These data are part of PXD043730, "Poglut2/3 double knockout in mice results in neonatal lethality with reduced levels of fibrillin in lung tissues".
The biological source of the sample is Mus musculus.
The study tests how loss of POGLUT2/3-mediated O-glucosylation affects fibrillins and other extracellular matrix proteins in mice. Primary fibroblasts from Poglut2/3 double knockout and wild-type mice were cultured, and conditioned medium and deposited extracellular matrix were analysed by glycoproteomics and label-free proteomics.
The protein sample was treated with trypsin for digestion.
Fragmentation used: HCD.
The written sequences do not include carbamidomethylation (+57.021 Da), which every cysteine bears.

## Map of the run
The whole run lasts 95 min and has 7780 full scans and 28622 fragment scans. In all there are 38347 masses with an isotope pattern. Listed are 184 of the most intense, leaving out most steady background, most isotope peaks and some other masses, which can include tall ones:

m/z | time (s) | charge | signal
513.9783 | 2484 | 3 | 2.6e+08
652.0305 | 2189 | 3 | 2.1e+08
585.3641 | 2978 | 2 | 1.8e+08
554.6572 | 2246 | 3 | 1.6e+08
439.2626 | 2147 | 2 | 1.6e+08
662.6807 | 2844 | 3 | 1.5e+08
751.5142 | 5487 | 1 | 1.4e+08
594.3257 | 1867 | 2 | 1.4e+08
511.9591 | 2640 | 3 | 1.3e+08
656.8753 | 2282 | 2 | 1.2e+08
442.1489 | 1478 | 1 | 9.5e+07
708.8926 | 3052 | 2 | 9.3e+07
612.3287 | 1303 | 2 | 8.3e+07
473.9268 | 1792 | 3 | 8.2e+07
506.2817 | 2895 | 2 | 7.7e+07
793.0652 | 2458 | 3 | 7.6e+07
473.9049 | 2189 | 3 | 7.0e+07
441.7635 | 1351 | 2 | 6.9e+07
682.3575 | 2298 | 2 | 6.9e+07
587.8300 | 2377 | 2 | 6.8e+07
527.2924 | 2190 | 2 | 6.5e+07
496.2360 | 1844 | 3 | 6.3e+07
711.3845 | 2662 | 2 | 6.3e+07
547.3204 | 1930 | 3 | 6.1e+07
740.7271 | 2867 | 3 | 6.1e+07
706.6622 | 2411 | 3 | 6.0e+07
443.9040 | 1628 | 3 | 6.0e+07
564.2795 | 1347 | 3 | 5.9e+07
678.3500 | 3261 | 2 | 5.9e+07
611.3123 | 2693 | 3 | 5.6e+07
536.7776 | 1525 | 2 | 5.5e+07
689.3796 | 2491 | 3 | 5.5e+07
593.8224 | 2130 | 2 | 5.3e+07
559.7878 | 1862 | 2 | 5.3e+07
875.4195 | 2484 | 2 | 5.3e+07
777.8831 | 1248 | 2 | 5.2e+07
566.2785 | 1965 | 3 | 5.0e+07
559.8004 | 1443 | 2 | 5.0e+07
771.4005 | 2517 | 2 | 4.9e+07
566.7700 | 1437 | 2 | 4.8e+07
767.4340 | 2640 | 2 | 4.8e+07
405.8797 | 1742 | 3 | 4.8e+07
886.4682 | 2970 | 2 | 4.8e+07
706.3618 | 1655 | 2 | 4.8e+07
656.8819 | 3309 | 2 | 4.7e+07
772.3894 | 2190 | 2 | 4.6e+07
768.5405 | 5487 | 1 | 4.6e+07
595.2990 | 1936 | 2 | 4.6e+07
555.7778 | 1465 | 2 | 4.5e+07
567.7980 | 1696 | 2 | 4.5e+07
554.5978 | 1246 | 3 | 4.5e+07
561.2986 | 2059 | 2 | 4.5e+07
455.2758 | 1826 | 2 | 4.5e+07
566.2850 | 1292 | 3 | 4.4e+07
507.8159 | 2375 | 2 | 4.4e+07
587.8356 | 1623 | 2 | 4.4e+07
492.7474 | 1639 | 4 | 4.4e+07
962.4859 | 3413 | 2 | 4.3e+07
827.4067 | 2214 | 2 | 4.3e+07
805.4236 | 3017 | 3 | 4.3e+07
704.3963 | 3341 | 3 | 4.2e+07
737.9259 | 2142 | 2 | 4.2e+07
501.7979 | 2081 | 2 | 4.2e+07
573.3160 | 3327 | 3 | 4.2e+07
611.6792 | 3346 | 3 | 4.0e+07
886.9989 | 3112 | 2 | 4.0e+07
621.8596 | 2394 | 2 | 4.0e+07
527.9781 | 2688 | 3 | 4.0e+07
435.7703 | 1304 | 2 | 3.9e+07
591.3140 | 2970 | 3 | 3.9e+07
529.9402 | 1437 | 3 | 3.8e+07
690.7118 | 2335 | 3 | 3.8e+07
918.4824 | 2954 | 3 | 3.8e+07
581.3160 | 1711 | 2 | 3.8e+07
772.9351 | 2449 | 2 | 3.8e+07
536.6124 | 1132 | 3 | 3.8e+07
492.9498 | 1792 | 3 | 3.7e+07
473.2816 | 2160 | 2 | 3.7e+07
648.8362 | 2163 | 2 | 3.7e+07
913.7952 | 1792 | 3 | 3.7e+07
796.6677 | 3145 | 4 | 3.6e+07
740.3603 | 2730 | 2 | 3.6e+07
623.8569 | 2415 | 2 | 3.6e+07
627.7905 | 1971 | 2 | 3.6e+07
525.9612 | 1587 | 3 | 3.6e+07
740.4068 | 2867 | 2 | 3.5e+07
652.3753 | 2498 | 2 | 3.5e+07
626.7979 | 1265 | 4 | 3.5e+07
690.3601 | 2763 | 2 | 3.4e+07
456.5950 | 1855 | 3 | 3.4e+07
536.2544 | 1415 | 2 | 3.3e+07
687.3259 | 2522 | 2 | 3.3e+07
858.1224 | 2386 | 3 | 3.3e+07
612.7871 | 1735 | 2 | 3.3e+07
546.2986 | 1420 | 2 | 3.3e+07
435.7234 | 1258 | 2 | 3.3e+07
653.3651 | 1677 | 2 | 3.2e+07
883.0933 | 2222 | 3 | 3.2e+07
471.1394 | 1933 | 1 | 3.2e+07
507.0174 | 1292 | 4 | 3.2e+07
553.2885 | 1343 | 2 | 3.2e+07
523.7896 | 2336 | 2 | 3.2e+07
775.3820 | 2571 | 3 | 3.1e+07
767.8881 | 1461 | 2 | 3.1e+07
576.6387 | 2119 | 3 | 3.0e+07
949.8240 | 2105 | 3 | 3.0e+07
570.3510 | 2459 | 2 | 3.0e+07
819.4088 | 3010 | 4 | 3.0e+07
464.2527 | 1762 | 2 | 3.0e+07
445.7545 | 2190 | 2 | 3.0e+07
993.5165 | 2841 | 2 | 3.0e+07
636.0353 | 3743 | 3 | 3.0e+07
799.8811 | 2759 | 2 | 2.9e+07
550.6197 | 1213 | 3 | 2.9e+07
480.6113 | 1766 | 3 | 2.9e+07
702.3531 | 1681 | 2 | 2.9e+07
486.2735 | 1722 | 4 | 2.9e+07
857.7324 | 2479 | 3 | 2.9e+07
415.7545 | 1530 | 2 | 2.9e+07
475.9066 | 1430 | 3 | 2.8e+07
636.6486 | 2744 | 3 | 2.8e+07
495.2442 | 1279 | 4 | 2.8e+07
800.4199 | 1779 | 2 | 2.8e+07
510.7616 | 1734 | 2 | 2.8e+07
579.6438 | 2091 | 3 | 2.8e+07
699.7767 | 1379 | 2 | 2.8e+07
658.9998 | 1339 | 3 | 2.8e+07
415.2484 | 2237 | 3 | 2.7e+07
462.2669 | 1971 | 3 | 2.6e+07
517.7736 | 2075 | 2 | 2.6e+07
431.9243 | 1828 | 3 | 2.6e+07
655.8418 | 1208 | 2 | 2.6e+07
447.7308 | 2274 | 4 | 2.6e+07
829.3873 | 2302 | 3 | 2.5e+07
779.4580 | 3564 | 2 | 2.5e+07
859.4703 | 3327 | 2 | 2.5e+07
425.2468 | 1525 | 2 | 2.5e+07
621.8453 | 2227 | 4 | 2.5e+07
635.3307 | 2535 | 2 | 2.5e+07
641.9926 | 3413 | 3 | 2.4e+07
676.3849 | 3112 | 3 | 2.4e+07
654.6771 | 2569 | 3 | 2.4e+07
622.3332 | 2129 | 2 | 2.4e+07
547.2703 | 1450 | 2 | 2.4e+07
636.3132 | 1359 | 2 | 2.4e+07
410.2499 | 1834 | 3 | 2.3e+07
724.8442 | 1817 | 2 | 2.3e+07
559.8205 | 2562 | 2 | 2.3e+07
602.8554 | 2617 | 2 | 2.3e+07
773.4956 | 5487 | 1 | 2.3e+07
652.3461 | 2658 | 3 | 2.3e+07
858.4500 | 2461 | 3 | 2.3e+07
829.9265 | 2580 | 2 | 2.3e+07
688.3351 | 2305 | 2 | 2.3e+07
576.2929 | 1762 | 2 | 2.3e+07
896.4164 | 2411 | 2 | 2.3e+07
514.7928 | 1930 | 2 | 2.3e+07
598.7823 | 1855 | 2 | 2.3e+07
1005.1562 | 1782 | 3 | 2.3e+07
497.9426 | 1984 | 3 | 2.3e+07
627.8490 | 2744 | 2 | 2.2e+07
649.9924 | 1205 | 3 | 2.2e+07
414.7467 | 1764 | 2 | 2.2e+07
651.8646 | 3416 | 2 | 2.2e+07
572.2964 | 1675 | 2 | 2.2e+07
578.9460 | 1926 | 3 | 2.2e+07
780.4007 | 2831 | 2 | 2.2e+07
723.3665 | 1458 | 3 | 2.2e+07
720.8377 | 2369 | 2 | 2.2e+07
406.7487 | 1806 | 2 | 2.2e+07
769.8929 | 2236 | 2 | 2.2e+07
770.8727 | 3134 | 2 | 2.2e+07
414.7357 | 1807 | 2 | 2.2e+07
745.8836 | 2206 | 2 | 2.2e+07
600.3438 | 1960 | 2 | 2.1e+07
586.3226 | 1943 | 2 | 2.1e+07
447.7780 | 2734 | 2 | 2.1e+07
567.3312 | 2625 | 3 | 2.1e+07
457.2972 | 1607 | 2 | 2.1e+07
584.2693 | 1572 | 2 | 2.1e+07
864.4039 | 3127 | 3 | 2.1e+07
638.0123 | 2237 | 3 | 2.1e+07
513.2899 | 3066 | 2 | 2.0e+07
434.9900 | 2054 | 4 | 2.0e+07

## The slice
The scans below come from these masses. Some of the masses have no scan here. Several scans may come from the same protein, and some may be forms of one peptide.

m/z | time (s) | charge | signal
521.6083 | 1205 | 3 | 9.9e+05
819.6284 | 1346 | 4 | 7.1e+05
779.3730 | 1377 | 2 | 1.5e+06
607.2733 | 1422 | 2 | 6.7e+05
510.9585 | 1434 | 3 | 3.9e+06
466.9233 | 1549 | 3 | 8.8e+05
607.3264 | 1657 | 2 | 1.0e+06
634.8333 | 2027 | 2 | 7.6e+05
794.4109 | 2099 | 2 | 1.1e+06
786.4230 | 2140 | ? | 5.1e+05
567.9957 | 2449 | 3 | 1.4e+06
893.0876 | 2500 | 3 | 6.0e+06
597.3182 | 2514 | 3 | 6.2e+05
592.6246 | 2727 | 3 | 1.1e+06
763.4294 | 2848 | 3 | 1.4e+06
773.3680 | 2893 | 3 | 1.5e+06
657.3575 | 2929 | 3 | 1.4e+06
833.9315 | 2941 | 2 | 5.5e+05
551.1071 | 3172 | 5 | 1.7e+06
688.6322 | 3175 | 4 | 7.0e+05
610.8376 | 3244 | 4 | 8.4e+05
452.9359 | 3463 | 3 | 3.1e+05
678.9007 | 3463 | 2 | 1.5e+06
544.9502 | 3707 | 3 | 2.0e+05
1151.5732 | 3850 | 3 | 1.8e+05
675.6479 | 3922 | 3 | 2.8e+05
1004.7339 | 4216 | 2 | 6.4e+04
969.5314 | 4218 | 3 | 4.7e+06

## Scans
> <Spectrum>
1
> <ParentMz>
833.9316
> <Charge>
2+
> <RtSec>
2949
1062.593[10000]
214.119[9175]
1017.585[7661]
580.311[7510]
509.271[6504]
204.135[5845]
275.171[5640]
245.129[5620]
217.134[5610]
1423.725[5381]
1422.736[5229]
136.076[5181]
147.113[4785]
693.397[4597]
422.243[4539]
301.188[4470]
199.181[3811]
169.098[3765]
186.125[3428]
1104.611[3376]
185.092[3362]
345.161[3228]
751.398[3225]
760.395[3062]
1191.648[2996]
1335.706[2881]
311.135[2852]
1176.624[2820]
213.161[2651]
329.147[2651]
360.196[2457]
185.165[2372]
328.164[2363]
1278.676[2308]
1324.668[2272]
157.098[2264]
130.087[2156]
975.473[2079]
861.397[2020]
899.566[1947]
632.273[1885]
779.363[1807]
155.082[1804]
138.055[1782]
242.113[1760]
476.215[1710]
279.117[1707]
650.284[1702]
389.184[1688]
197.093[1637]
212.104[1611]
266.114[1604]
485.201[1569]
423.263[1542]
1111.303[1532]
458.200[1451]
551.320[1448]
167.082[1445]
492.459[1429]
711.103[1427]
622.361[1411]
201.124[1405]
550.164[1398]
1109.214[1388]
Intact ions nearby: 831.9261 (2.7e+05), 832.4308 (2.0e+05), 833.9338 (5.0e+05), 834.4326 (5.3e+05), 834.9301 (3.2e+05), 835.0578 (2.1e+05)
Sequence: FPSGSSSPNILASFAGK (prob. 99%)
From: Coiled-coil domain-containing protein 80 (Ccdc80, Q8R2G6)
Peak assignments: 130.087 -> y1-NH3; 147.113 -> y1; 157.098 -> int PS-CO; 167.082 -> int PS-H2O; 185.092 -> int PS; 186.125 -> y2-H2O; 204.135 -> y2; 212.104 -> int PN; 217.134 -> a2; 242.113 -> int PSG; 245.129 -> b2; 275.171 -> y3; 329.147 -> int PSGS; 389.184 -> b4; 422.243 -> y4; 458.200 -> b5-H2O; 476.215 -> b5; 509.271 -> y5; 580.311 -> y6; 632.273 -> b7-H2O; 650.284 -> b7; 693.397 -> y7; 751.398 -> y16-H2O(2+); 760.395 -> y16(2+); 1017.585 -> y10; 1104.611 -> y11; 1191.648 -> y12; 1278.676 -> y13; 1335.706 -> y14; 1422.736 -> y15

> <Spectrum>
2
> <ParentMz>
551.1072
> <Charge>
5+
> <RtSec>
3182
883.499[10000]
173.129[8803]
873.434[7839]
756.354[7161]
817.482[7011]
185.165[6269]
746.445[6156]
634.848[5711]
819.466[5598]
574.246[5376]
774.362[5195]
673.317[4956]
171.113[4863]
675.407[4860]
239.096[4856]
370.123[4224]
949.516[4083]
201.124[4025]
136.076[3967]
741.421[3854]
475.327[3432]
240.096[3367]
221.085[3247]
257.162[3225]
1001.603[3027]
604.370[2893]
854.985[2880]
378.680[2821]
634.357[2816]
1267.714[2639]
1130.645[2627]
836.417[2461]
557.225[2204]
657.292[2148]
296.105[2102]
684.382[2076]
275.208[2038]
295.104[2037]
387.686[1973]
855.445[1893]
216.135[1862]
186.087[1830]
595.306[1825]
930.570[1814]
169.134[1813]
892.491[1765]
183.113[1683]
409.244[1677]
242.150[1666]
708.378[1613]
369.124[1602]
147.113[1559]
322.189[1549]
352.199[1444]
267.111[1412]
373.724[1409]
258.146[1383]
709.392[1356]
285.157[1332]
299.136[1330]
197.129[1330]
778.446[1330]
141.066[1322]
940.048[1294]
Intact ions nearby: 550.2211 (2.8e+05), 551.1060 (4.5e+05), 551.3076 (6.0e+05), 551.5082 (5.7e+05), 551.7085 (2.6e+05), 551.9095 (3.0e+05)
Sequence: SKDDQVTVIGAGVTLHEALAAAESLKK (prob. 99%)
From: Transketolase (Tkt, P40142)
Peak assignments: 147.113 -> y1; 171.113 -> int IG; 173.129 -> int VT-CO; 183.113 -> int VT-H2O; 186.087 -> int GAG; 201.124 -> int VT; 216.135 -> b2; 242.150 -> int IGA; 258.146 -> int GVT; 267.111 -> int HE; 275.208 -> y2; 285.157 -> int GAGV; 352.199 -> int TLH; 373.724 -> y7(2+); 378.680 -> b7-H2O(2+); 387.686 -> b7(2+); 409.244 -> y8(2+); 475.327 -> y4; 557.225 -> b5-NH3; 574.246 -> b5; 604.370 -> y5; 634.357 -> y12(2+); 673.317 -> b6; 675.407 -> y6; 741.421 -> y14(2+); 746.445 -> y7; 756.354 -> b7-H2O; 774.362 -> b7; 817.482 -> y8; 819.466 -> y16(2+); 854.985 -> y17(2+); 873.434 -> b8; 883.499 -> y18(2+); 930.570 -> y9; 940.048 -> y19(2+); 1001.603 -> y10; 1130.645 -> y11; 1267.714 -> y12

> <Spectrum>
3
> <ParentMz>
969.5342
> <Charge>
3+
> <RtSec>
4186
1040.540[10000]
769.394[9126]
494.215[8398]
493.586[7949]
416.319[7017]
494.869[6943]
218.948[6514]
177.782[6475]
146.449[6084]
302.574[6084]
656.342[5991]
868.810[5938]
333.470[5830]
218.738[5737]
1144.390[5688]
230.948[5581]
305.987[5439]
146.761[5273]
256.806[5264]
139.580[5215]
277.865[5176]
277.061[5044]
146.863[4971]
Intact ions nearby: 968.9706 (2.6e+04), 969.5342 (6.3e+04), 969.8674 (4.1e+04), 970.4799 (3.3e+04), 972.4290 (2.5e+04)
Sequence: unidentified

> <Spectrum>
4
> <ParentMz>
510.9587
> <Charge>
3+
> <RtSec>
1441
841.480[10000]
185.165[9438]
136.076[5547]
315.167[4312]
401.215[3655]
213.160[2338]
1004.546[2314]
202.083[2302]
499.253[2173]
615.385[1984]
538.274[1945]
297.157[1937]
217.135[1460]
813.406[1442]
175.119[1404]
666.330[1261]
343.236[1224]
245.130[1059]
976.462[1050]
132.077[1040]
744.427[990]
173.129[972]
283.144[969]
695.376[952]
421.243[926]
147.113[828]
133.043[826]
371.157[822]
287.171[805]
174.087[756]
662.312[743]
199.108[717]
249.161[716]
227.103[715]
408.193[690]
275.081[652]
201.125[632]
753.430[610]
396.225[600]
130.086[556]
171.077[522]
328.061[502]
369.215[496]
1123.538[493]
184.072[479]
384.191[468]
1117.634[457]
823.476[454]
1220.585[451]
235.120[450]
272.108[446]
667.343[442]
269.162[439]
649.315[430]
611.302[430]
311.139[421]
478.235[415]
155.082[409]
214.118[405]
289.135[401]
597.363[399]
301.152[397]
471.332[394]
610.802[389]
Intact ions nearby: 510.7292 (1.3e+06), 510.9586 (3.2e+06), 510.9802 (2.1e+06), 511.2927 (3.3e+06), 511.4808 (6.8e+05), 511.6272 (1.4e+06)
Sequence: LVNSLYPEGSKPVK (prob. 99%)
From: Transgelin (Tagln, P37804)
Peak assignments: 130.086 -> y1-NH3; 136.076 -> Y immonium; 147.113 -> y1; 173.129 -> int SL-CO; 174.087 -> int NS-CO; 184.072 -> int NS-H2O; 185.165 -> a2; 199.108 -> int PE-CO; 201.125 -> int SL; 202.083 -> int NS; 213.160 -> b2; 214.118 -> int VN; 227.103 -> int PE; 297.157 -> int NSL-H2O; 301.152 -> int VNS; 315.167 -> int NSL; 343.236 -> y3; 371.157 -> int PEGS; 396.225 -> b4-H2O; 421.243 -> y8(2+); 471.332 -> y4; 499.253 -> int PEGSK; 615.385 -> y6; 744.427 -> y7; 823.476 -> y8-H2O; 841.480 -> y8; 1004.546 -> y9; 1117.634 -> y10
Another precursor seems to contribute: NCEQCKPFYFQHPER (4+, m/z 510.73): 175.119 -> y1; 275.081 -> b2; 401.215 -> y3; 538.274 -> y4; 666.330 -> y5; 813.406 -> y6; 976.462 -> y7; 1123.538 -> y8; 1220.585 -> y9

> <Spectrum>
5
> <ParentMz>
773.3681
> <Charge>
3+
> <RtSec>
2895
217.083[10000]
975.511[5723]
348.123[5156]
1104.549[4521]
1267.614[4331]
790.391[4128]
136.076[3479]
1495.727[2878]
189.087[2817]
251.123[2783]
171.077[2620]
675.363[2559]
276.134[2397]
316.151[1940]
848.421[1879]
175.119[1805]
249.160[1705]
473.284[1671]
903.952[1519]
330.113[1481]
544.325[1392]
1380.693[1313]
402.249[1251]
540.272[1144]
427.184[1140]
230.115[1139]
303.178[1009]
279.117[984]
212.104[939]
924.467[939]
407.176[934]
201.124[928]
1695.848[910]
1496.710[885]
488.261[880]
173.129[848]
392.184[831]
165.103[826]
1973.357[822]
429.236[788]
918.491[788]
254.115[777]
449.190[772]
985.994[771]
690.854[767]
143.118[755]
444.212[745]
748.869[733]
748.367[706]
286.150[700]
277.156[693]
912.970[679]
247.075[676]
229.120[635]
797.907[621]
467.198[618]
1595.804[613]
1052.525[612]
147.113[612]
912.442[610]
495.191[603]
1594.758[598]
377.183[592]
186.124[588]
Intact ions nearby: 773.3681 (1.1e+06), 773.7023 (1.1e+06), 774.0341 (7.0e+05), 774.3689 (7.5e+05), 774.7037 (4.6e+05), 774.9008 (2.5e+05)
Sequence: TDMFQTVDLYEGKDMAAVQR (prob. 99%)
From: Transgelin (Tagln, P37804)
Peak assignments: 136.076 -> Y immonium; 173.129 -> int TV-CO; 175.119 -> y1; 186.124 -> int GK; 189.087 -> a2; 201.124 -> int TV; 212.104 -> int QT-H2O; 217.083 -> b2; 229.120 -> int DL; 230.115 -> int QT; 247.075 -> int DM; 249.160 -> int LY-CO; 251.123 -> int MF-CO; 276.134 -> int FQ; 277.156 -> int LY; 279.117 -> int MF; 286.150 -> y2-NH3; 303.178 -> y2; 316.151 -> int TVD; 330.113 -> b3-H2O; 348.123 -> b3; 377.183 -> int FQT; 392.184 -> int DLY; 402.249 -> y3; 407.176 -> int MFQ; 429.236 -> int TVDL; 444.212 -> int QTVD; 467.198 -> a4; 473.284 -> y4; 488.261 -> y9(2+); 495.191 -> b4; 544.325 -> y5; 675.363 -> y6; 690.854 -> y12(2+); 748.367 -> y13(2+); 748.869 -> y13(2+) M+1; 790.391 -> y7; 797.907 -> y14(2+); 848.421 -> y15(2+); 903.952 -> y16-NH3(2+); 912.442 -> y16(2+); 918.491 -> y8; 975.511 -> y9; 985.994 -> y17(2+); 1104.549 -> y10; 1267.614 -> y11; 1380.693 -> y12; 1495.727 -> y13; 1695.848 -> y15

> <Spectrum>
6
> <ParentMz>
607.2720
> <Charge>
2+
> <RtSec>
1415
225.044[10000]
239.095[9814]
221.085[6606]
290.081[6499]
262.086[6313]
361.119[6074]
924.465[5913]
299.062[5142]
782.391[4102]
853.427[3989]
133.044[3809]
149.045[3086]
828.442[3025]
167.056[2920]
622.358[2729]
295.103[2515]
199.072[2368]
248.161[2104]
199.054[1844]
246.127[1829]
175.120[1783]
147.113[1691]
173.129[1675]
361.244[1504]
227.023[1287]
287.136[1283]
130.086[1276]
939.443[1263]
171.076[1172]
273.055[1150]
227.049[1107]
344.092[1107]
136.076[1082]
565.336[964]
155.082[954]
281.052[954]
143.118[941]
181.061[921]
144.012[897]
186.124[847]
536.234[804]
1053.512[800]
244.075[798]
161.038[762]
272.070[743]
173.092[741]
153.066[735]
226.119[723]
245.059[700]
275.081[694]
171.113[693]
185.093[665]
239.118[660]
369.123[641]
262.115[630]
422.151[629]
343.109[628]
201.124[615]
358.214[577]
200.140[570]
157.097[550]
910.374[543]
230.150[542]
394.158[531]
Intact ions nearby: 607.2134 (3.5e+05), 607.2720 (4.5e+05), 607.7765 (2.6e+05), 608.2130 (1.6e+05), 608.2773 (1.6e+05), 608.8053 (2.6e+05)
Sequence: CEAACGGFLTK (prob. 99%)
From: Bone morphogenetic protein 1 (Bmp1, P98063)
Peak assignments: 130.086 -> y1-NH3; 133.044 -> a1; 147.113 -> y1; 230.150 -> y2-H2O; 248.161 -> y2; 262.086 -> a2; 272.070 -> b2-H2O; 275.081 -> int CGG; 290.081 -> b2; 343.109 -> b3-H2O; 361.119 -> b3; 361.244 -> y3; 422.151 -> int CGGF; 565.336 -> y5; 622.358 -> y6; 782.391 -> y7; 853.427 -> y8; 924.465 -> y9; 1053.512 -> y10

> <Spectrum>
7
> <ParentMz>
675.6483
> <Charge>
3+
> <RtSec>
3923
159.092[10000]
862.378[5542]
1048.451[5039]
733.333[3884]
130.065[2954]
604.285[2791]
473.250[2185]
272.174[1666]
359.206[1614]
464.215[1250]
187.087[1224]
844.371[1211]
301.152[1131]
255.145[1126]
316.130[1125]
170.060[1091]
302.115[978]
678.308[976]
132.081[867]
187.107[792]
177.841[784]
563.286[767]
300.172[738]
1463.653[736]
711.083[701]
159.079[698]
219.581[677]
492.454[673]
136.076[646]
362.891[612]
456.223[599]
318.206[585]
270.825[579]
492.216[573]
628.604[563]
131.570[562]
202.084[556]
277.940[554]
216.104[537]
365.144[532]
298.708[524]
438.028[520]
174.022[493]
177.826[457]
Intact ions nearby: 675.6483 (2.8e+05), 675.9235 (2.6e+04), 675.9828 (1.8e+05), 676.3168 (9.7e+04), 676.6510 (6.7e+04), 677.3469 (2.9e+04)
Sequence: VSNYVDWLWEEMNSPR (prob. 99%)
From: Isoform 2 of Mannan-binding lectin serine protease 1 (Masp1, P98064-2) (or a close relative)
Peak assignments: 136.076 -> Y immonium; 159.092 -> W immonium; 187.107 -> b2; 202.084 -> int SN; 255.145 -> y2-NH3; 272.174 -> y2; 300.172 -> int WL; 301.152 -> b3; 302.115 -> int DW; 316.130 -> int WE; 359.206 -> y3; 456.223 -> y4-NH3; 464.215 -> b4; 473.250 -> y4; 563.286 -> b5; 604.285 -> y5; 678.308 -> b6; 733.333 -> y6; 844.371 -> y7-H2O; 862.378 -> y7; 1048.451 -> y8

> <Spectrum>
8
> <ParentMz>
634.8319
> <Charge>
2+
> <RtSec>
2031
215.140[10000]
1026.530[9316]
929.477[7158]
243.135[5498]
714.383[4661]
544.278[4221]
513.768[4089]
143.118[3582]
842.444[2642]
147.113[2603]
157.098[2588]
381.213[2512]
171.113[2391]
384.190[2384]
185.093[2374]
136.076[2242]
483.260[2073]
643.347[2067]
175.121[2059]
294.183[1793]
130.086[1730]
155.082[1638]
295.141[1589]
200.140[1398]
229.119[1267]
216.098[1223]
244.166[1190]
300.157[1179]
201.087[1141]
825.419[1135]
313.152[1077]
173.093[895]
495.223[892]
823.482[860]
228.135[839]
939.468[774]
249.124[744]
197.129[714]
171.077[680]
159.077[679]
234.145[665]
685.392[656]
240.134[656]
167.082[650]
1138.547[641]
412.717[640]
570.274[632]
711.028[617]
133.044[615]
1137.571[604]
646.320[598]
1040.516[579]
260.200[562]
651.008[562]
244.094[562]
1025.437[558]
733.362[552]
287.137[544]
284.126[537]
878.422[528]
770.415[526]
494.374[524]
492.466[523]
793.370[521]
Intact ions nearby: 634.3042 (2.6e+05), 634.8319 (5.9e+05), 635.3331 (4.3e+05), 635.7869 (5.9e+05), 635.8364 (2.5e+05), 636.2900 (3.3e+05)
Sequence: IEPSQAVYSFK (prob. 99%)
From: Isoform 2 of Mannan-binding lectin serine protease 1 (Masp1, P98064-2) (or a close relative)
Peak assignments: 130.086 -> y1-NH3; 136.076 -> Y immonium; 143.118 -> int AV-CO; 147.113 -> y1; 157.098 -> int PS-CO; 167.082 -> int PS-H2O; 171.113 -> int AV; 185.093 -> int PS; 215.140 -> a2; 216.098 -> int SQ; 243.135 -> b2; 287.137 -> int SQA; 294.183 -> y2; 295.141 -> int PSQ-H2O; 313.152 -> int PSQ; 381.213 -> y3; 384.190 -> int PSQA; 412.717 -> y7-H2O(2+); 483.260 -> int PSQAV; 513.768 -> y9(2+); 544.278 -> y4; 643.347 -> y5; 646.320 -> int PSQAVY; 714.383 -> y6; 825.419 -> y7-NH3; 842.444 -> y7; 929.477 -> y8; 1026.530 -> y9; 1137.571 -> y10-H2O; 1138.547 -> y10-NH3

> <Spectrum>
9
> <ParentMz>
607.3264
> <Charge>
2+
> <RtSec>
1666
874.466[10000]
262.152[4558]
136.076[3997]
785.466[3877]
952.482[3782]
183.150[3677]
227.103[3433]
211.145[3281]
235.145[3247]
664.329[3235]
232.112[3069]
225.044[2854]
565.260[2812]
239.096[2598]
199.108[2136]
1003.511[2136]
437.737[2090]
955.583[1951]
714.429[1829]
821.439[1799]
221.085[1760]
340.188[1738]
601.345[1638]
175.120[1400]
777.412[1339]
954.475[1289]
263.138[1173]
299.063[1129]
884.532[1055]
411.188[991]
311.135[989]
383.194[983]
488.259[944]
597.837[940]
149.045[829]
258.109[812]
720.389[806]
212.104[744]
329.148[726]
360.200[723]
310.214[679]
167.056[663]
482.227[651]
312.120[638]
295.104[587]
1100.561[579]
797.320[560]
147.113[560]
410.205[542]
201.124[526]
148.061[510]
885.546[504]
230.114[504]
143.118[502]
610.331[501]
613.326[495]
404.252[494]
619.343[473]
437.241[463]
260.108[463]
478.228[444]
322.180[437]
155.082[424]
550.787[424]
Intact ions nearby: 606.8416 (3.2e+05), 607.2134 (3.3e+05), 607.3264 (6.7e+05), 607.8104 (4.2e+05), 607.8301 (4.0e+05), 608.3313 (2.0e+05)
Sequence: LPEPIVSTDSR (prob. 99%)
From: Bone morphogenetic protein 1 (Bmp1, P98063)
Peak assignments: 175.120 -> y1; 183.150 -> a2; 199.108 -> int PE-CO; 211.145 -> b2; 227.103 -> int PE; 262.152 -> y2; 310.214 -> int PIV; 322.180 -> b3-H2O; 340.188 -> b3; 437.241 -> b4; 437.737 -> y8(2+); 478.228 -> y4; 550.787 -> y10(2+); 565.260 -> y5; 613.326 -> int PIVSTD; 664.329 -> y6; 777.412 -> y7; 874.466 -> y8; 1003.511 -> y9; 1100.561 -> y10

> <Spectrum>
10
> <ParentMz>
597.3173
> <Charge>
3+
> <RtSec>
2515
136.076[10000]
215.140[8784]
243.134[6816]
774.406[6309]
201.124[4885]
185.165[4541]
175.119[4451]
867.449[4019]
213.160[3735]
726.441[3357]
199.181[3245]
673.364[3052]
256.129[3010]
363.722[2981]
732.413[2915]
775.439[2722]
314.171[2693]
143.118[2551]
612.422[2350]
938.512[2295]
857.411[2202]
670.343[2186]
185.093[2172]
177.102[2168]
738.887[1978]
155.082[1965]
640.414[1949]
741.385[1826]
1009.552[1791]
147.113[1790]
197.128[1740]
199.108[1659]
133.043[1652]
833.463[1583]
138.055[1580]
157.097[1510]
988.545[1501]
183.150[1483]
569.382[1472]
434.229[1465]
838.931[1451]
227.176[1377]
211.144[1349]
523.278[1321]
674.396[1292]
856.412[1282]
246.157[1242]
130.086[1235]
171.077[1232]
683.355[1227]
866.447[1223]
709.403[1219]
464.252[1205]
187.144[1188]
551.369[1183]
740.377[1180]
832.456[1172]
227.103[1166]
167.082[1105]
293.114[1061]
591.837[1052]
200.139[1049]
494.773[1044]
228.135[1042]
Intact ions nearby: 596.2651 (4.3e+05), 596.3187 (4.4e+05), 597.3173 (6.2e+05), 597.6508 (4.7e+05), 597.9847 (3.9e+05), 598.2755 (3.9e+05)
Sequence: LEAMYEVIDQGPIRR (prob. 99%)
From: Coiled-coil domain-containing protein 80 (Ccdc80, Q8R2G6)
Peak assignments: 136.076 -> Y immonium; 175.119 -> y1; 215.140 -> a2; 243.134 -> b2; 314.171 -> b3; 363.722 -> y6(2+); 591.837 -> y10(2+); 673.364 -> y11(2+); 709.403 -> y6-NH3; 726.441 -> y6; 738.887 -> y12(2+); 774.406 -> y13(2+); 838.931 -> y14(2+)
Another precursor seems to contribute: SPAYTLVWTR (2+, m/z 597.32): 185.093 -> b2; 256.129 -> b3; 674.396 -> y5; 938.512 -> y7; 1009.552 -> y8

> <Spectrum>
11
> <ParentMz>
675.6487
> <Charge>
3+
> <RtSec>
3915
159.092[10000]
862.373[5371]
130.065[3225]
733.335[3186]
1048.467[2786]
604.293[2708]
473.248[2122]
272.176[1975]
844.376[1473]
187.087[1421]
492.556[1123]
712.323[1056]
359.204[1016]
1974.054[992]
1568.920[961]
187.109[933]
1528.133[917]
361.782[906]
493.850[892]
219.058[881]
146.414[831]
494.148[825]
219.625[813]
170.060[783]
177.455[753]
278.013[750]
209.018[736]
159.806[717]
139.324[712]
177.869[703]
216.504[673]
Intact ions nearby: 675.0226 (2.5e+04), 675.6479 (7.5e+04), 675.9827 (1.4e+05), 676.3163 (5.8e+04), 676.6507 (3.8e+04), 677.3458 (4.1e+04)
Same precursor as scan 7 and at about the same time. The peaks in common include scan 7's b2, y2, y3, y4, y5, y6, y7 and y8.
Sequence: VSNYVDWLWEEMNSPR (prob. 99%)
From: Isoform 2 of Mannan-binding lectin serine protease 1 (Masp1, P98064-2) (or a close relative)
Peak assignments: 159.092 -> W immonium; 187.109 -> b2; 272.176 -> y2; 359.204 -> y3; 473.248 -> y4; 604.293 -> y5; 733.335 -> y6; 844.376 -> y7-H2O; 862.373 -> y7; 1048.467 -> y8

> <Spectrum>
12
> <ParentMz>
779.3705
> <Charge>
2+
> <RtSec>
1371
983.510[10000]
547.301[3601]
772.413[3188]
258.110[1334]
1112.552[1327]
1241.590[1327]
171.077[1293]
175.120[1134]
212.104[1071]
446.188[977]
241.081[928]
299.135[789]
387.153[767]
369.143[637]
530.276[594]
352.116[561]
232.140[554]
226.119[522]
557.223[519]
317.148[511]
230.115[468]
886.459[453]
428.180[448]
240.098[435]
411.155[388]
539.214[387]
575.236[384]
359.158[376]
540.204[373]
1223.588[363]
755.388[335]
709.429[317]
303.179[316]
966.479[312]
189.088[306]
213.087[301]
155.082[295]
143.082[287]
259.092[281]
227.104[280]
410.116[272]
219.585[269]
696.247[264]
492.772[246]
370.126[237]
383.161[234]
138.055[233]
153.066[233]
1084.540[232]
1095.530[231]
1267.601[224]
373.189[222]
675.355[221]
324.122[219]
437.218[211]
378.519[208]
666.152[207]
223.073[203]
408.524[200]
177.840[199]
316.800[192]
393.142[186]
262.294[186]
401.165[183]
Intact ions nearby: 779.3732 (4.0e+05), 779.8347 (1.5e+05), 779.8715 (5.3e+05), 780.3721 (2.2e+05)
Sequence: STQEEPNPQPFQR (prob. 99%)
From: Coiled-coil domain-containing protein 80 (Ccdc80, Q8R2G6)
Peak assignments: 171.077 -> b2-H2O; 175.120 -> y1; 189.088 -> b2; 212.104 -> int PN; 226.119 -> int PQ; 227.104 -> int EP; 230.115 -> int TQ; 240.098 -> int QE-H2O; 241.081 -> int EE-H2O; 258.110 -> int QE; 259.092 -> int EE; 299.135 -> b3-H2O; 303.179 -> y2; 317.148 -> b3; 359.158 -> int TQE; 369.143 -> int QEE-H2O; 373.189 -> int QPF; 387.153 -> int QEE; 428.180 -> b4-H2O; 437.218 -> int PNPQ; 446.188 -> b4; 530.276 -> y4-NH3; 547.301 -> y4; 557.223 -> b5-H2O; 575.236 -> b5; 675.355 -> y5; 755.388 -> y6-NH3; 772.413 -> y6; 886.459 -> y7; 966.479 -> y8-NH3; 983.510 -> y8; 1095.530 -> y9-NH3; 1112.552 -> y9; 1223.588 -> y10-H2O; 1241.590 -> y10

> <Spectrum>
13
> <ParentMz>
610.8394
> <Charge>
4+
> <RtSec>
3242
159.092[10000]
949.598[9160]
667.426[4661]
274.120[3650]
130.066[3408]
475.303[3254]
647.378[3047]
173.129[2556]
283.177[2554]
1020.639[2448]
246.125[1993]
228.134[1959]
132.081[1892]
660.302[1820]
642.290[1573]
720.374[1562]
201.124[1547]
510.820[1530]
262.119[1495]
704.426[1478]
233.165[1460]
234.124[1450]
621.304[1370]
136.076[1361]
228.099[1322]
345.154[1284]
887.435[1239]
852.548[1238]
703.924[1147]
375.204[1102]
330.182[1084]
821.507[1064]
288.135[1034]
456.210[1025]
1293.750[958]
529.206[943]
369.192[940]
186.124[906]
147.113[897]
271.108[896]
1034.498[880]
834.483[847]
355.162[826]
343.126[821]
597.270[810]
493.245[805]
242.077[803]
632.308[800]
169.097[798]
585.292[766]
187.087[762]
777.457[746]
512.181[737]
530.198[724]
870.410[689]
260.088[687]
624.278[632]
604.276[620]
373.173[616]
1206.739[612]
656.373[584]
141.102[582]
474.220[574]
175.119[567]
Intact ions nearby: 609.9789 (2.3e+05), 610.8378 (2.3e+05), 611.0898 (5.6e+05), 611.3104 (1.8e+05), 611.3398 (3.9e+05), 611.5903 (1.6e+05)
Sequence: WTDGSIINFISWAPGKPRPIGK (prob. 99%)
From: C-type mannose receptor 2 (Mrc2, Q64449)
Peak assignments: 141.102 -> int AP-CO; 147.113 -> y1; 159.092 -> W immonium; 169.097 -> int AP; 173.129 -> int SI-CO; 186.124 -> y2-H2O; 201.124 -> int SI; 228.134 -> int IN; 234.124 -> int NF-CO; 242.077 -> int DGS-H2O; 246.125 -> int SW-CO; 260.088 -> int DGS; 262.119 -> int NF; 274.120 -> int SW; 283.177 -> int PGK; 288.135 -> b2; 345.154 -> int SWA; 373.173 -> int DGSI; 375.204 -> int INF; 475.303 -> y9(2+); 510.820 -> y10(2+); 529.206 -> b5-H2O; 632.308 -> a6; 642.290 -> b6-H2O; 647.378 -> y12(2+); 660.302 -> b6; 667.426 -> y6; 703.924 -> y13(2+); 704.426 -> y13(2+) M+1; 777.457 -> y14(2+); 834.483 -> y15(2+); 852.548 -> y8; 870.410 -> b8-NH3; 887.435 -> b8; 949.598 -> y9; 1020.639 -> y10; 1034.498 -> b9; 1293.750 -> y12

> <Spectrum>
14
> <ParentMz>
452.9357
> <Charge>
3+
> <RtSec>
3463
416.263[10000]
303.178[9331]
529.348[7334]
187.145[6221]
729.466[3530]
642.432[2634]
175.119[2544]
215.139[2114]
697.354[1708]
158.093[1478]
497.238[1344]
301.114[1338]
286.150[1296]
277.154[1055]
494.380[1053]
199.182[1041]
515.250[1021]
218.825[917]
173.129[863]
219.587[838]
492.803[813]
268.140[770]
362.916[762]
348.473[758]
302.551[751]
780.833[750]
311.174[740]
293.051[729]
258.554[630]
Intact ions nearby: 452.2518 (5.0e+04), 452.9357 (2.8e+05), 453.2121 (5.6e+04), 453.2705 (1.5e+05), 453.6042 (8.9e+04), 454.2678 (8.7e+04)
Sequence: TLGDQLSLLLGAR (prob. 99%)
From: C-type mannose receptor 2 (Mrc2, Q64449)
Peak assignments: 158.093 -> y1-NH3; 175.119 -> y1; 187.145 -> a2; 215.139 -> b2; 286.150 -> y3-NH3; 301.114 -> int GDQ; 303.178 -> y3; 416.263 -> y4; 497.238 -> b5-H2O; 515.250 -> b5; 529.348 -> y5; 642.432 -> y6; 697.354 -> b7-H2O; 729.466 -> y7

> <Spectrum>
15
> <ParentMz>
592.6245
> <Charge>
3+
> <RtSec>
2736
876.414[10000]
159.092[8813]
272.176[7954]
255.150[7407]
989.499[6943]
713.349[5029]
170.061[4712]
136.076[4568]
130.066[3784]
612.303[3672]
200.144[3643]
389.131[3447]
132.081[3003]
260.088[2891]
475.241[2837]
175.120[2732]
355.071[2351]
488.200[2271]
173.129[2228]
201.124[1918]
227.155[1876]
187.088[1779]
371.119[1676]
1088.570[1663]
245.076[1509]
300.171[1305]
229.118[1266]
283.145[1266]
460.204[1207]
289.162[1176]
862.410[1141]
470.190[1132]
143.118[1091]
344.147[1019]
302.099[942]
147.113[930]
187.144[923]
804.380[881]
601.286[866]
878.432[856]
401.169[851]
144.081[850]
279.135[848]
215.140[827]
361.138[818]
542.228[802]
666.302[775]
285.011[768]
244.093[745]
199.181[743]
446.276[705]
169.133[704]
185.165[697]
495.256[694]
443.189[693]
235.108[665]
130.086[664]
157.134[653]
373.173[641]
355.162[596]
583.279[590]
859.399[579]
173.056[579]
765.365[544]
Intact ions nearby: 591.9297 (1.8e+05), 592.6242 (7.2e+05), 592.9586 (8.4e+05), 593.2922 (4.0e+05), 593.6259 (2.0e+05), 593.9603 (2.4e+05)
Sequence: WLSGDEVIYTHWNR (prob. 99%)
From: C-type mannose receptor 2 (Mrc2, Q64449)
Peak assignments: 136.076 -> Y immonium; 159.092 -> W immonium; 173.056 -> int GD; 173.129 -> int LS-CO; 175.120 -> y1; 201.124 -> int LS; 229.118 -> int EV; 245.076 -> int DE; 260.088 -> int SGD; 272.176 -> a2; 289.162 -> y2; 300.171 -> b2; 302.099 -> int GDE; 344.147 -> int DEV; 373.173 -> int LSGD; 389.131 -> int SGDE; 401.169 -> int GDEV; 475.241 -> y3; 495.256 -> y7(2+); 612.303 -> y4; 713.349 -> y5; 859.399 -> y6-NH3; 876.414 -> y6; 989.499 -> y7; 1088.570 -> y8

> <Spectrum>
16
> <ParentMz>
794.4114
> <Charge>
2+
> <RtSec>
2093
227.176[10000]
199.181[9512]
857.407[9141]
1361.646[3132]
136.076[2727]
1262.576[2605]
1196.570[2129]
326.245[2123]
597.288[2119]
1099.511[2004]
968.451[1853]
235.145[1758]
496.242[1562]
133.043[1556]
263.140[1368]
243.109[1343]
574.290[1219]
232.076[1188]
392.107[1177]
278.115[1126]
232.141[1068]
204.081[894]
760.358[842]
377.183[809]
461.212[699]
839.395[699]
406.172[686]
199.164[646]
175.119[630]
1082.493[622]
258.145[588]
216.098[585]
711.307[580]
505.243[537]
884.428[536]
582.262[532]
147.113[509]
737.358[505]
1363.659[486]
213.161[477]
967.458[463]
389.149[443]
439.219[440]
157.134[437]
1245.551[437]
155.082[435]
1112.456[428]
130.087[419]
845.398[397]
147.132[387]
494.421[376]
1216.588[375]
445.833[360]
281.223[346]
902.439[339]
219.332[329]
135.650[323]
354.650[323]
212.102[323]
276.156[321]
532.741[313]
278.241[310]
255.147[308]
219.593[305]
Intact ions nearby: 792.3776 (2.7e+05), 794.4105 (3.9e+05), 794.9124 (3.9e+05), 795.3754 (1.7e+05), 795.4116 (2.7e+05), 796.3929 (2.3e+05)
Sequence: IIVYNQPYTGYEK (prob. 99%)
From: Carboxypeptidase Q (Cpq, Q9WVJ3)
Peak assignments: 130.087 -> y1-NH3; 136.076 -> Y immonium; 147.113 -> y1; 199.181 -> a2; 213.161 -> int IV; 227.176 -> b2; 235.145 -> int VY-CO; 243.109 -> int NQ; 258.145 -> y2-H2O; 263.140 -> int VY; 276.156 -> y2; 278.115 -> int YN; 326.245 -> b3; 377.183 -> int VYN; 406.172 -> int YNQ; 439.219 -> y3; 496.242 -> y4; 505.243 -> int VYNQ; 582.262 -> int PYTGY; 597.288 -> y5; 760.358 -> y6; 839.395 -> y7-H2O; 857.407 -> y7; 967.458 -> y8-H2O; 968.451 -> y8-NH3; 1082.493 -> y9-NH3; 1099.511 -> y9; 1245.551 -> y10-NH3; 1262.576 -> y10; 1361.646 -> y11

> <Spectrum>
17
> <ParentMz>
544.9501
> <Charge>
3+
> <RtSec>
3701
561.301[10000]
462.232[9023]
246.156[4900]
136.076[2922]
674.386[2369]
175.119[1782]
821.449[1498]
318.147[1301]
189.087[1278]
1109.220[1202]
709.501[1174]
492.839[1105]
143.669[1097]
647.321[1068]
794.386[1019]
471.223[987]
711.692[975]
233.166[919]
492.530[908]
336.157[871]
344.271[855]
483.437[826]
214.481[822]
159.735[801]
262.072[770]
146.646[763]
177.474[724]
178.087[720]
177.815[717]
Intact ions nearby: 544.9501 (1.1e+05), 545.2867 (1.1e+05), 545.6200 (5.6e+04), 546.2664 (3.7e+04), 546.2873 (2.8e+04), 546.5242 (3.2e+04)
Sequence: TSFYLAEFLVSEAR (prob. 99%)
From: Gamma-glutamyl hydrolase (Ggh, Q9Z0L8)
Peak assignments: 136.076 -> Y immonium; 175.119 -> y1; 189.087 -> b2; 246.156 -> y2; 318.147 -> b3-H2O; 336.157 -> b3; 462.232 -> y4; 561.301 -> y5; 674.386 -> y6; 821.449 -> y7

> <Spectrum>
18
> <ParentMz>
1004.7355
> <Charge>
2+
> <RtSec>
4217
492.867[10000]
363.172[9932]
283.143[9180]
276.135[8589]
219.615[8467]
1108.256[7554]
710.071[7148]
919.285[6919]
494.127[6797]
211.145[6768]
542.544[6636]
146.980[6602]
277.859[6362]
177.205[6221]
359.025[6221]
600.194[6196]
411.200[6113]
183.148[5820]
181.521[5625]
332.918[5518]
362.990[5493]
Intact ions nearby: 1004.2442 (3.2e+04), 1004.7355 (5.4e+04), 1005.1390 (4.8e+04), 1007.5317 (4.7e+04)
Sequence: no reliable match

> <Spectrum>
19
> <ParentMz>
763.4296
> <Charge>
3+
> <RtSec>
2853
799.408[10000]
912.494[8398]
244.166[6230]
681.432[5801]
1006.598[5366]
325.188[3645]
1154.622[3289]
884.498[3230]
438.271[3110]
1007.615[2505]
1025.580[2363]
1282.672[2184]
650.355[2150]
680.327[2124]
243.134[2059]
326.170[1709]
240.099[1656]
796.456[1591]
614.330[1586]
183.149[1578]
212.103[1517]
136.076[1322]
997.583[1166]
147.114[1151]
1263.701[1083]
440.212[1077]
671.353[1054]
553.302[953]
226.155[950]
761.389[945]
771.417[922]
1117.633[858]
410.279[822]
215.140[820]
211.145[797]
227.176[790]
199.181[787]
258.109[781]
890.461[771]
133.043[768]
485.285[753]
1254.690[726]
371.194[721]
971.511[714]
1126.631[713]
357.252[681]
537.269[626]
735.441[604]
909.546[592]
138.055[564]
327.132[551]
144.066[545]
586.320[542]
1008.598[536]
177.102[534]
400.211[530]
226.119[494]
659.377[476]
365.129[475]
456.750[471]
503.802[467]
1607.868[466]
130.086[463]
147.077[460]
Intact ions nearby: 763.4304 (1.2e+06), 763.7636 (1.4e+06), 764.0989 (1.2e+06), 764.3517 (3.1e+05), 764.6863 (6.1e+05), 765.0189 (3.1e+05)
Sequence: RITNEGQILEQPLDPNLIPK (prob. 99%)
From: Coiled-coil domain-containing protein 80 (Ccdc80, Q8R2G6)
Peak assignments: 130.086 -> y1-NH3; 147.114 -> y1; 183.149 -> int PL-CO; 199.181 -> int IL-CO; 211.145 -> int PL; 212.103 -> int PN; 215.140 -> int IT; 226.119 -> int QP; 226.155 -> y2-H2O; 227.176 -> int IL; 240.099 -> int EQ-H2O; 243.134 -> int LE; 244.166 -> y2; 258.109 -> int EQ; 325.188 -> int PNL; 326.170 -> int PLD; 327.132 -> int DPN; 357.252 -> y3; 371.194 -> int LEQ; 400.211 -> b7(2+); 438.271 -> int PNLI; 456.750 -> b8(2+); 485.285 -> b4; 503.802 -> y9(2+); 537.269 -> int PLDPN; 614.330 -> b5; 650.355 -> int PLDPNL; 671.353 -> b6; 681.432 -> y6; 771.417 -> a7; 796.456 -> y7; 799.408 -> b7; 884.498 -> a8; 909.546 -> y8; 912.494 -> b8; 997.583 -> a9; 1006.598 -> y9; 1025.580 -> b9; 1117.633 -> y10-NH3; 1126.631 -> a10; 1154.622 -> b10; 1254.690 -> a11; 1263.701 -> y11; 1282.672 -> b11

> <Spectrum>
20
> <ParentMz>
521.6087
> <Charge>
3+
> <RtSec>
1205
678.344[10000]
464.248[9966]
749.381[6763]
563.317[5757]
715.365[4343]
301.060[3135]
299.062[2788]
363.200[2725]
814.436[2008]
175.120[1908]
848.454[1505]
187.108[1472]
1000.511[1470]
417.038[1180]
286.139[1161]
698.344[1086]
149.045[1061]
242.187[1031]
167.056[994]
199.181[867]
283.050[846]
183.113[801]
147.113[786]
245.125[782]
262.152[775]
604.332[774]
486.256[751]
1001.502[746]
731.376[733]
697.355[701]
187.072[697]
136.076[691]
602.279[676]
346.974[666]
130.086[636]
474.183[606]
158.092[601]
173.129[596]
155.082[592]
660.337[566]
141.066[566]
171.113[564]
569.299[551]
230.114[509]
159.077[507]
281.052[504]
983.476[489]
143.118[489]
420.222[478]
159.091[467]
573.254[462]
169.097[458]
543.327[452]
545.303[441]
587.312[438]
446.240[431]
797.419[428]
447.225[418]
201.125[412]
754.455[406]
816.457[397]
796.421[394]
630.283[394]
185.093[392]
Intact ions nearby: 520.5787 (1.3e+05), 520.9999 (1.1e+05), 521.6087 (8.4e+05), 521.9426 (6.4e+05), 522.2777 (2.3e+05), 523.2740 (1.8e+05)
Sequence: LKEDTQVADVTTSR (prob. 99%)
From: Fatty acid synthase (Fasn, P19096)
Peak assignments: 143.118 -> int VA-CO; 158.092 -> y1-NH3; 159.077 -> int AD-CO; 171.113 -> int VA; 173.129 -> int VT-CO; 175.120 -> y1; 183.113 -> int VT-H2O; 187.072 -> int AD; 201.125 -> int VT; 230.114 -> int TQ; 242.187 -> b2; 245.125 -> y2-NH3; 262.152 -> y2; 286.139 -> int VAD; 363.200 -> y3; 446.240 -> y4-H2O; 447.225 -> y4-NH3; 464.248 -> y4; 474.183 -> int EDTQ; 486.256 -> b4; 545.303 -> y5-H2O; 563.317 -> y5; 569.299 -> b5-H2O; 660.337 -> y6-H2O; 678.344 -> y6; 697.355 -> b6-H2O; 698.344 -> b6-NH3; 715.365 -> b6; 731.376 -> y7-H2O; 749.381 -> y7; 796.421 -> b7-H2O; 814.436 -> b7; 848.454 -> y8; 983.476 -> b9-NH3

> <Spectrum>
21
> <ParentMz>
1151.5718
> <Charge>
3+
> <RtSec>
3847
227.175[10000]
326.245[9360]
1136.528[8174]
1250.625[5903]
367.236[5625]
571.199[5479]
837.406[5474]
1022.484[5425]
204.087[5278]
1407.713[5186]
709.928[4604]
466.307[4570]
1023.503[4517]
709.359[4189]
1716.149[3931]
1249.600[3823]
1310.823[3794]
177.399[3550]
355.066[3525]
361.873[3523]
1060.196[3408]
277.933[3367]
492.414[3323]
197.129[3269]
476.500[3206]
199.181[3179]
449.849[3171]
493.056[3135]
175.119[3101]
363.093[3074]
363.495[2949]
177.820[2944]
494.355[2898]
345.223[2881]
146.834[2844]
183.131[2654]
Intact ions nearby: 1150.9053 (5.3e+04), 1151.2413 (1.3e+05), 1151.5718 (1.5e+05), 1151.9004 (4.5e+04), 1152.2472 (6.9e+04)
Sequence: LLVISAPNDEDWAYSQQLSALNGQACNFGLR selected as M+2 (prob. 85%); alternatively something else (prob. 15%)
From: Coiled-coil domain-containing protein 80 (Ccdc80, Q8R2G6)
Peak assignments: 175.119 -> y1; 199.181 -> a2; 227.175 -> b2; 326.245 -> b3; 345.223 -> y3; 571.199 -> int PNDED; 837.406 -> y7; 1022.484 -> y9; 1136.528 -> y10; 1249.600 -> y11

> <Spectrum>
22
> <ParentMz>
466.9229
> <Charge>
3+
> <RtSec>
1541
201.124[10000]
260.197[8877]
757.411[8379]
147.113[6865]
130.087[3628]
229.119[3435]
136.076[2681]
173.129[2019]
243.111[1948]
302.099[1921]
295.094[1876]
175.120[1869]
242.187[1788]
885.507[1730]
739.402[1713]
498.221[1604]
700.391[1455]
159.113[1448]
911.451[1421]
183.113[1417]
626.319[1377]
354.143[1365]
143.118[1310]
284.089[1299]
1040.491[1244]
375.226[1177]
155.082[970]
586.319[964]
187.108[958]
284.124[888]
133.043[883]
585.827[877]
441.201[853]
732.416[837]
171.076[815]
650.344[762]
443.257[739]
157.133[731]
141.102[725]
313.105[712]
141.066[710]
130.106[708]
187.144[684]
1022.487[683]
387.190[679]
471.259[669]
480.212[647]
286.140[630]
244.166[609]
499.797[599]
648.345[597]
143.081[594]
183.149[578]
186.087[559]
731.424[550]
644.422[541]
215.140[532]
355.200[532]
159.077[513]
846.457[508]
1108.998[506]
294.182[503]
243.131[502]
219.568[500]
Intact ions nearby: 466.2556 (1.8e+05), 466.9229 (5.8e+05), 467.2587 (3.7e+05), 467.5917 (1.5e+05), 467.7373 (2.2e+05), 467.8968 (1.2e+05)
Sequence: VEGDLKGPDIDIK (prob. 85%); alternatively VEGDIKGPEVDIK (prob. 15%)
Different peptides fit this precursor.
From: AHNAK nucleoprotein (Ahnak, E9Q616)
Peak assignments under the best match: 130.087 -> y1-NH3; 147.113 -> y1; 155.082 -> int GP; 201.124 -> a2; 229.119 -> b2; 242.187 -> y2-H2O; 260.197 -> y2; 284.089 -> int EGD-H2O; 286.140 -> b3; 302.099 -> int EGD; 375.226 -> y3; 441.201 -> int PDID; 443.257 -> y8(2+); 499.797 -> y9(2+); 585.827 -> y11(2+); 650.344 -> y12(2+); 700.391 -> y6; 739.402 -> y7-H2O; 757.411 -> y7; 885.507 -> y8; 911.451 -> b9

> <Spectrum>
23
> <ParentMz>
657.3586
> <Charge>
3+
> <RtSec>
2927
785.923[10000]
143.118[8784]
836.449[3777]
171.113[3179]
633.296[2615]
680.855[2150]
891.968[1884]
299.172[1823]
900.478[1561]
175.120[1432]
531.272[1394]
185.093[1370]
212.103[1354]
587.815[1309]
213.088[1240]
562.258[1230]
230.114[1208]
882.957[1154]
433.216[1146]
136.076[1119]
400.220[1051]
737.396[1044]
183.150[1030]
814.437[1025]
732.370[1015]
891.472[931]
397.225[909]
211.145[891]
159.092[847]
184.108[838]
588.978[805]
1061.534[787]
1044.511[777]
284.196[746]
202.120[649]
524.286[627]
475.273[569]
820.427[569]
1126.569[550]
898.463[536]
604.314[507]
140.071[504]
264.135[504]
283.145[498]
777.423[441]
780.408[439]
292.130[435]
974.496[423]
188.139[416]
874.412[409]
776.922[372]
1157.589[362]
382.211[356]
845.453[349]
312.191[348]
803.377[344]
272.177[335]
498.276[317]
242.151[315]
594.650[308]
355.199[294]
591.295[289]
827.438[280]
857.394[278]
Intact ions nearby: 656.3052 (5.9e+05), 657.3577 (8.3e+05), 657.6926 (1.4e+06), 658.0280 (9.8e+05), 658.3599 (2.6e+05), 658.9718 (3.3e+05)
Sequence: GLQTPLWIGLASEEGSRR (prob. 99%)
From: C-type mannose receptor 2 (Mrc2, Q64449)
Peak assignments: 143.118 -> a2; 159.092 -> W immonium; 171.113 -> b2; 175.120 -> y1; 183.150 -> int PL-CO; 202.120 -> int QT-CO; 211.145 -> int PL; 212.103 -> int QT-H2O; 230.114 -> int QT; 242.151 -> int LQ; 299.172 -> b3; 312.191 -> int TPL; 382.211 -> b4-H2O; 397.225 -> int PLW; 400.220 -> b4; 475.273 -> y4; 498.276 -> int TPLW; 531.272 -> y10(2+); 587.815 -> y11(2+); 604.314 -> y5; 680.855 -> y12(2+); 737.396 -> y13(2+); 776.922 -> y14-H2O(2+); 777.423 -> y14-H2O(2+) M+1; 785.923 -> y14(2+); 827.438 -> y15-H2O(2+); 836.449 -> y15(2+); 874.412 -> y8-NH3; 891.472 -> y16-H2O(2+); 891.968 -> y16-NH3(2+); 900.478 -> y16(2+); 1044.511 -> y10-NH3; 1061.534 -> y10; 1157.589 -> y11-NH3
Another precursor seems to contribute: AVLLQGSNDVELVAEGNSR (3+, m/z 657.68): 284.196 -> b3; 433.216 -> y4; 562.258 -> y5; 633.296 -> y6; 732.370 -> y7; 845.453 -> y8; 898.463 -> b9; 974.496 -> y9

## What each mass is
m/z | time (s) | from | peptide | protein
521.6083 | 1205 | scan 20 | LKEDTQVADVTTSR | Fasn
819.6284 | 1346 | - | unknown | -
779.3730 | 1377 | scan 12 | STQEEPNPQPFQR | Ccdc80
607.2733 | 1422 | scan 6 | CEAACGGFLTK | Bmp1
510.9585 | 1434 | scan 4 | LVNSLYPEGSKPVK | Tagln
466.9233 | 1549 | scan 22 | VEGDLKGPDIDIK | Ahnak
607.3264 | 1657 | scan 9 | LPEPIVSTDSR | Bmp1
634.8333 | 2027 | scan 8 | IEPSQAVYSFK | Masp1 (or a close relative)
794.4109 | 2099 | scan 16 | IIVYNQPYTGYEK | Cpq
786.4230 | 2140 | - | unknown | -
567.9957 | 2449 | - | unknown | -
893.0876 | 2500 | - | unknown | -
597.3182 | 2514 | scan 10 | LEAMYEVIDQGPIRR | Ccdc80
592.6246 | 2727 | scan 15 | WLSGDEVIYTHWNR | Mrc2
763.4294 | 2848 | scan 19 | RITNEGQILEQPLDPNLIPK | Ccdc80
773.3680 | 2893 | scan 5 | TDMFQTVDLYEGKDMAAVQR | Tagln
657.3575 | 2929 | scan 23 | GLQTPLWIGLASEEGSRR | Mrc2
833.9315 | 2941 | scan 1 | FPSGSSSPNILASFAGK | Ccdc80
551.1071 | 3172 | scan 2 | SKDDQVTVIGAGVTLHEALAAAESLKK | Tkt
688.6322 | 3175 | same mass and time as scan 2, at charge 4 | SKDDQVTVIGAGVTLHEALAAAESLKK | Tkt
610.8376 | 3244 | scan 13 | WTDGSIINFISWAPGKPRPIGK | Mrc2
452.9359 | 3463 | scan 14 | TLGDQLSLLLGAR | Mrc2
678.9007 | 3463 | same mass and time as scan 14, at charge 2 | TLGDQLSLLLGAR | Mrc2
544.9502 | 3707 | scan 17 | TSFYLAEFLVSEAR | Ggh
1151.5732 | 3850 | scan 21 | LLVISAPNDEDWAYSQQLSALNGQACNFGLR selected as M+2 | Ccdc80
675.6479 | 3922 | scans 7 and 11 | VSNYVDWLWEEMNSPR | Masp1 (or a close relative)
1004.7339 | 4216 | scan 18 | unknown | -
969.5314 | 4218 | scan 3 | unknown | -

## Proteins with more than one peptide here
- Scans 1, 10, 12, 19 and 21: 5 peptides of Coiled-coil domain-containing protein 80 (Ccdc80, Q8R2G6). These scans cover residues 64-76, 132-148, 202-221, 254-268 and 780-810 of its 949 residues.
- Scans 4 and 5: 2 peptides of Transgelin (Tagln, P37804). These scans cover residues 65-78 and 109-128 of its 201 residues.
- Scans 6 and 9: 2 peptides of Bone morphogenetic protein 1 (Bmp1, P98063). These scans cover residues 406-416 and 592-602 of its 991 residues.
- Scans 7, 8 and 11: 2 peptides of Isoform 2 of Mannan-binding lectin serine protease 1 (Masp1, P98064-2). These scans cover residues 317-327 and 709-724 of its 733 residues. Each could also come from a close relative.
- Scans 13, 14, 15 and 23: 4 peptides of C-type mannose receptor 2 (Mrc2, Q64449). These scans cover residues 124-136, 594-607, 901-922 and 1177-1194 of its 1479 residues.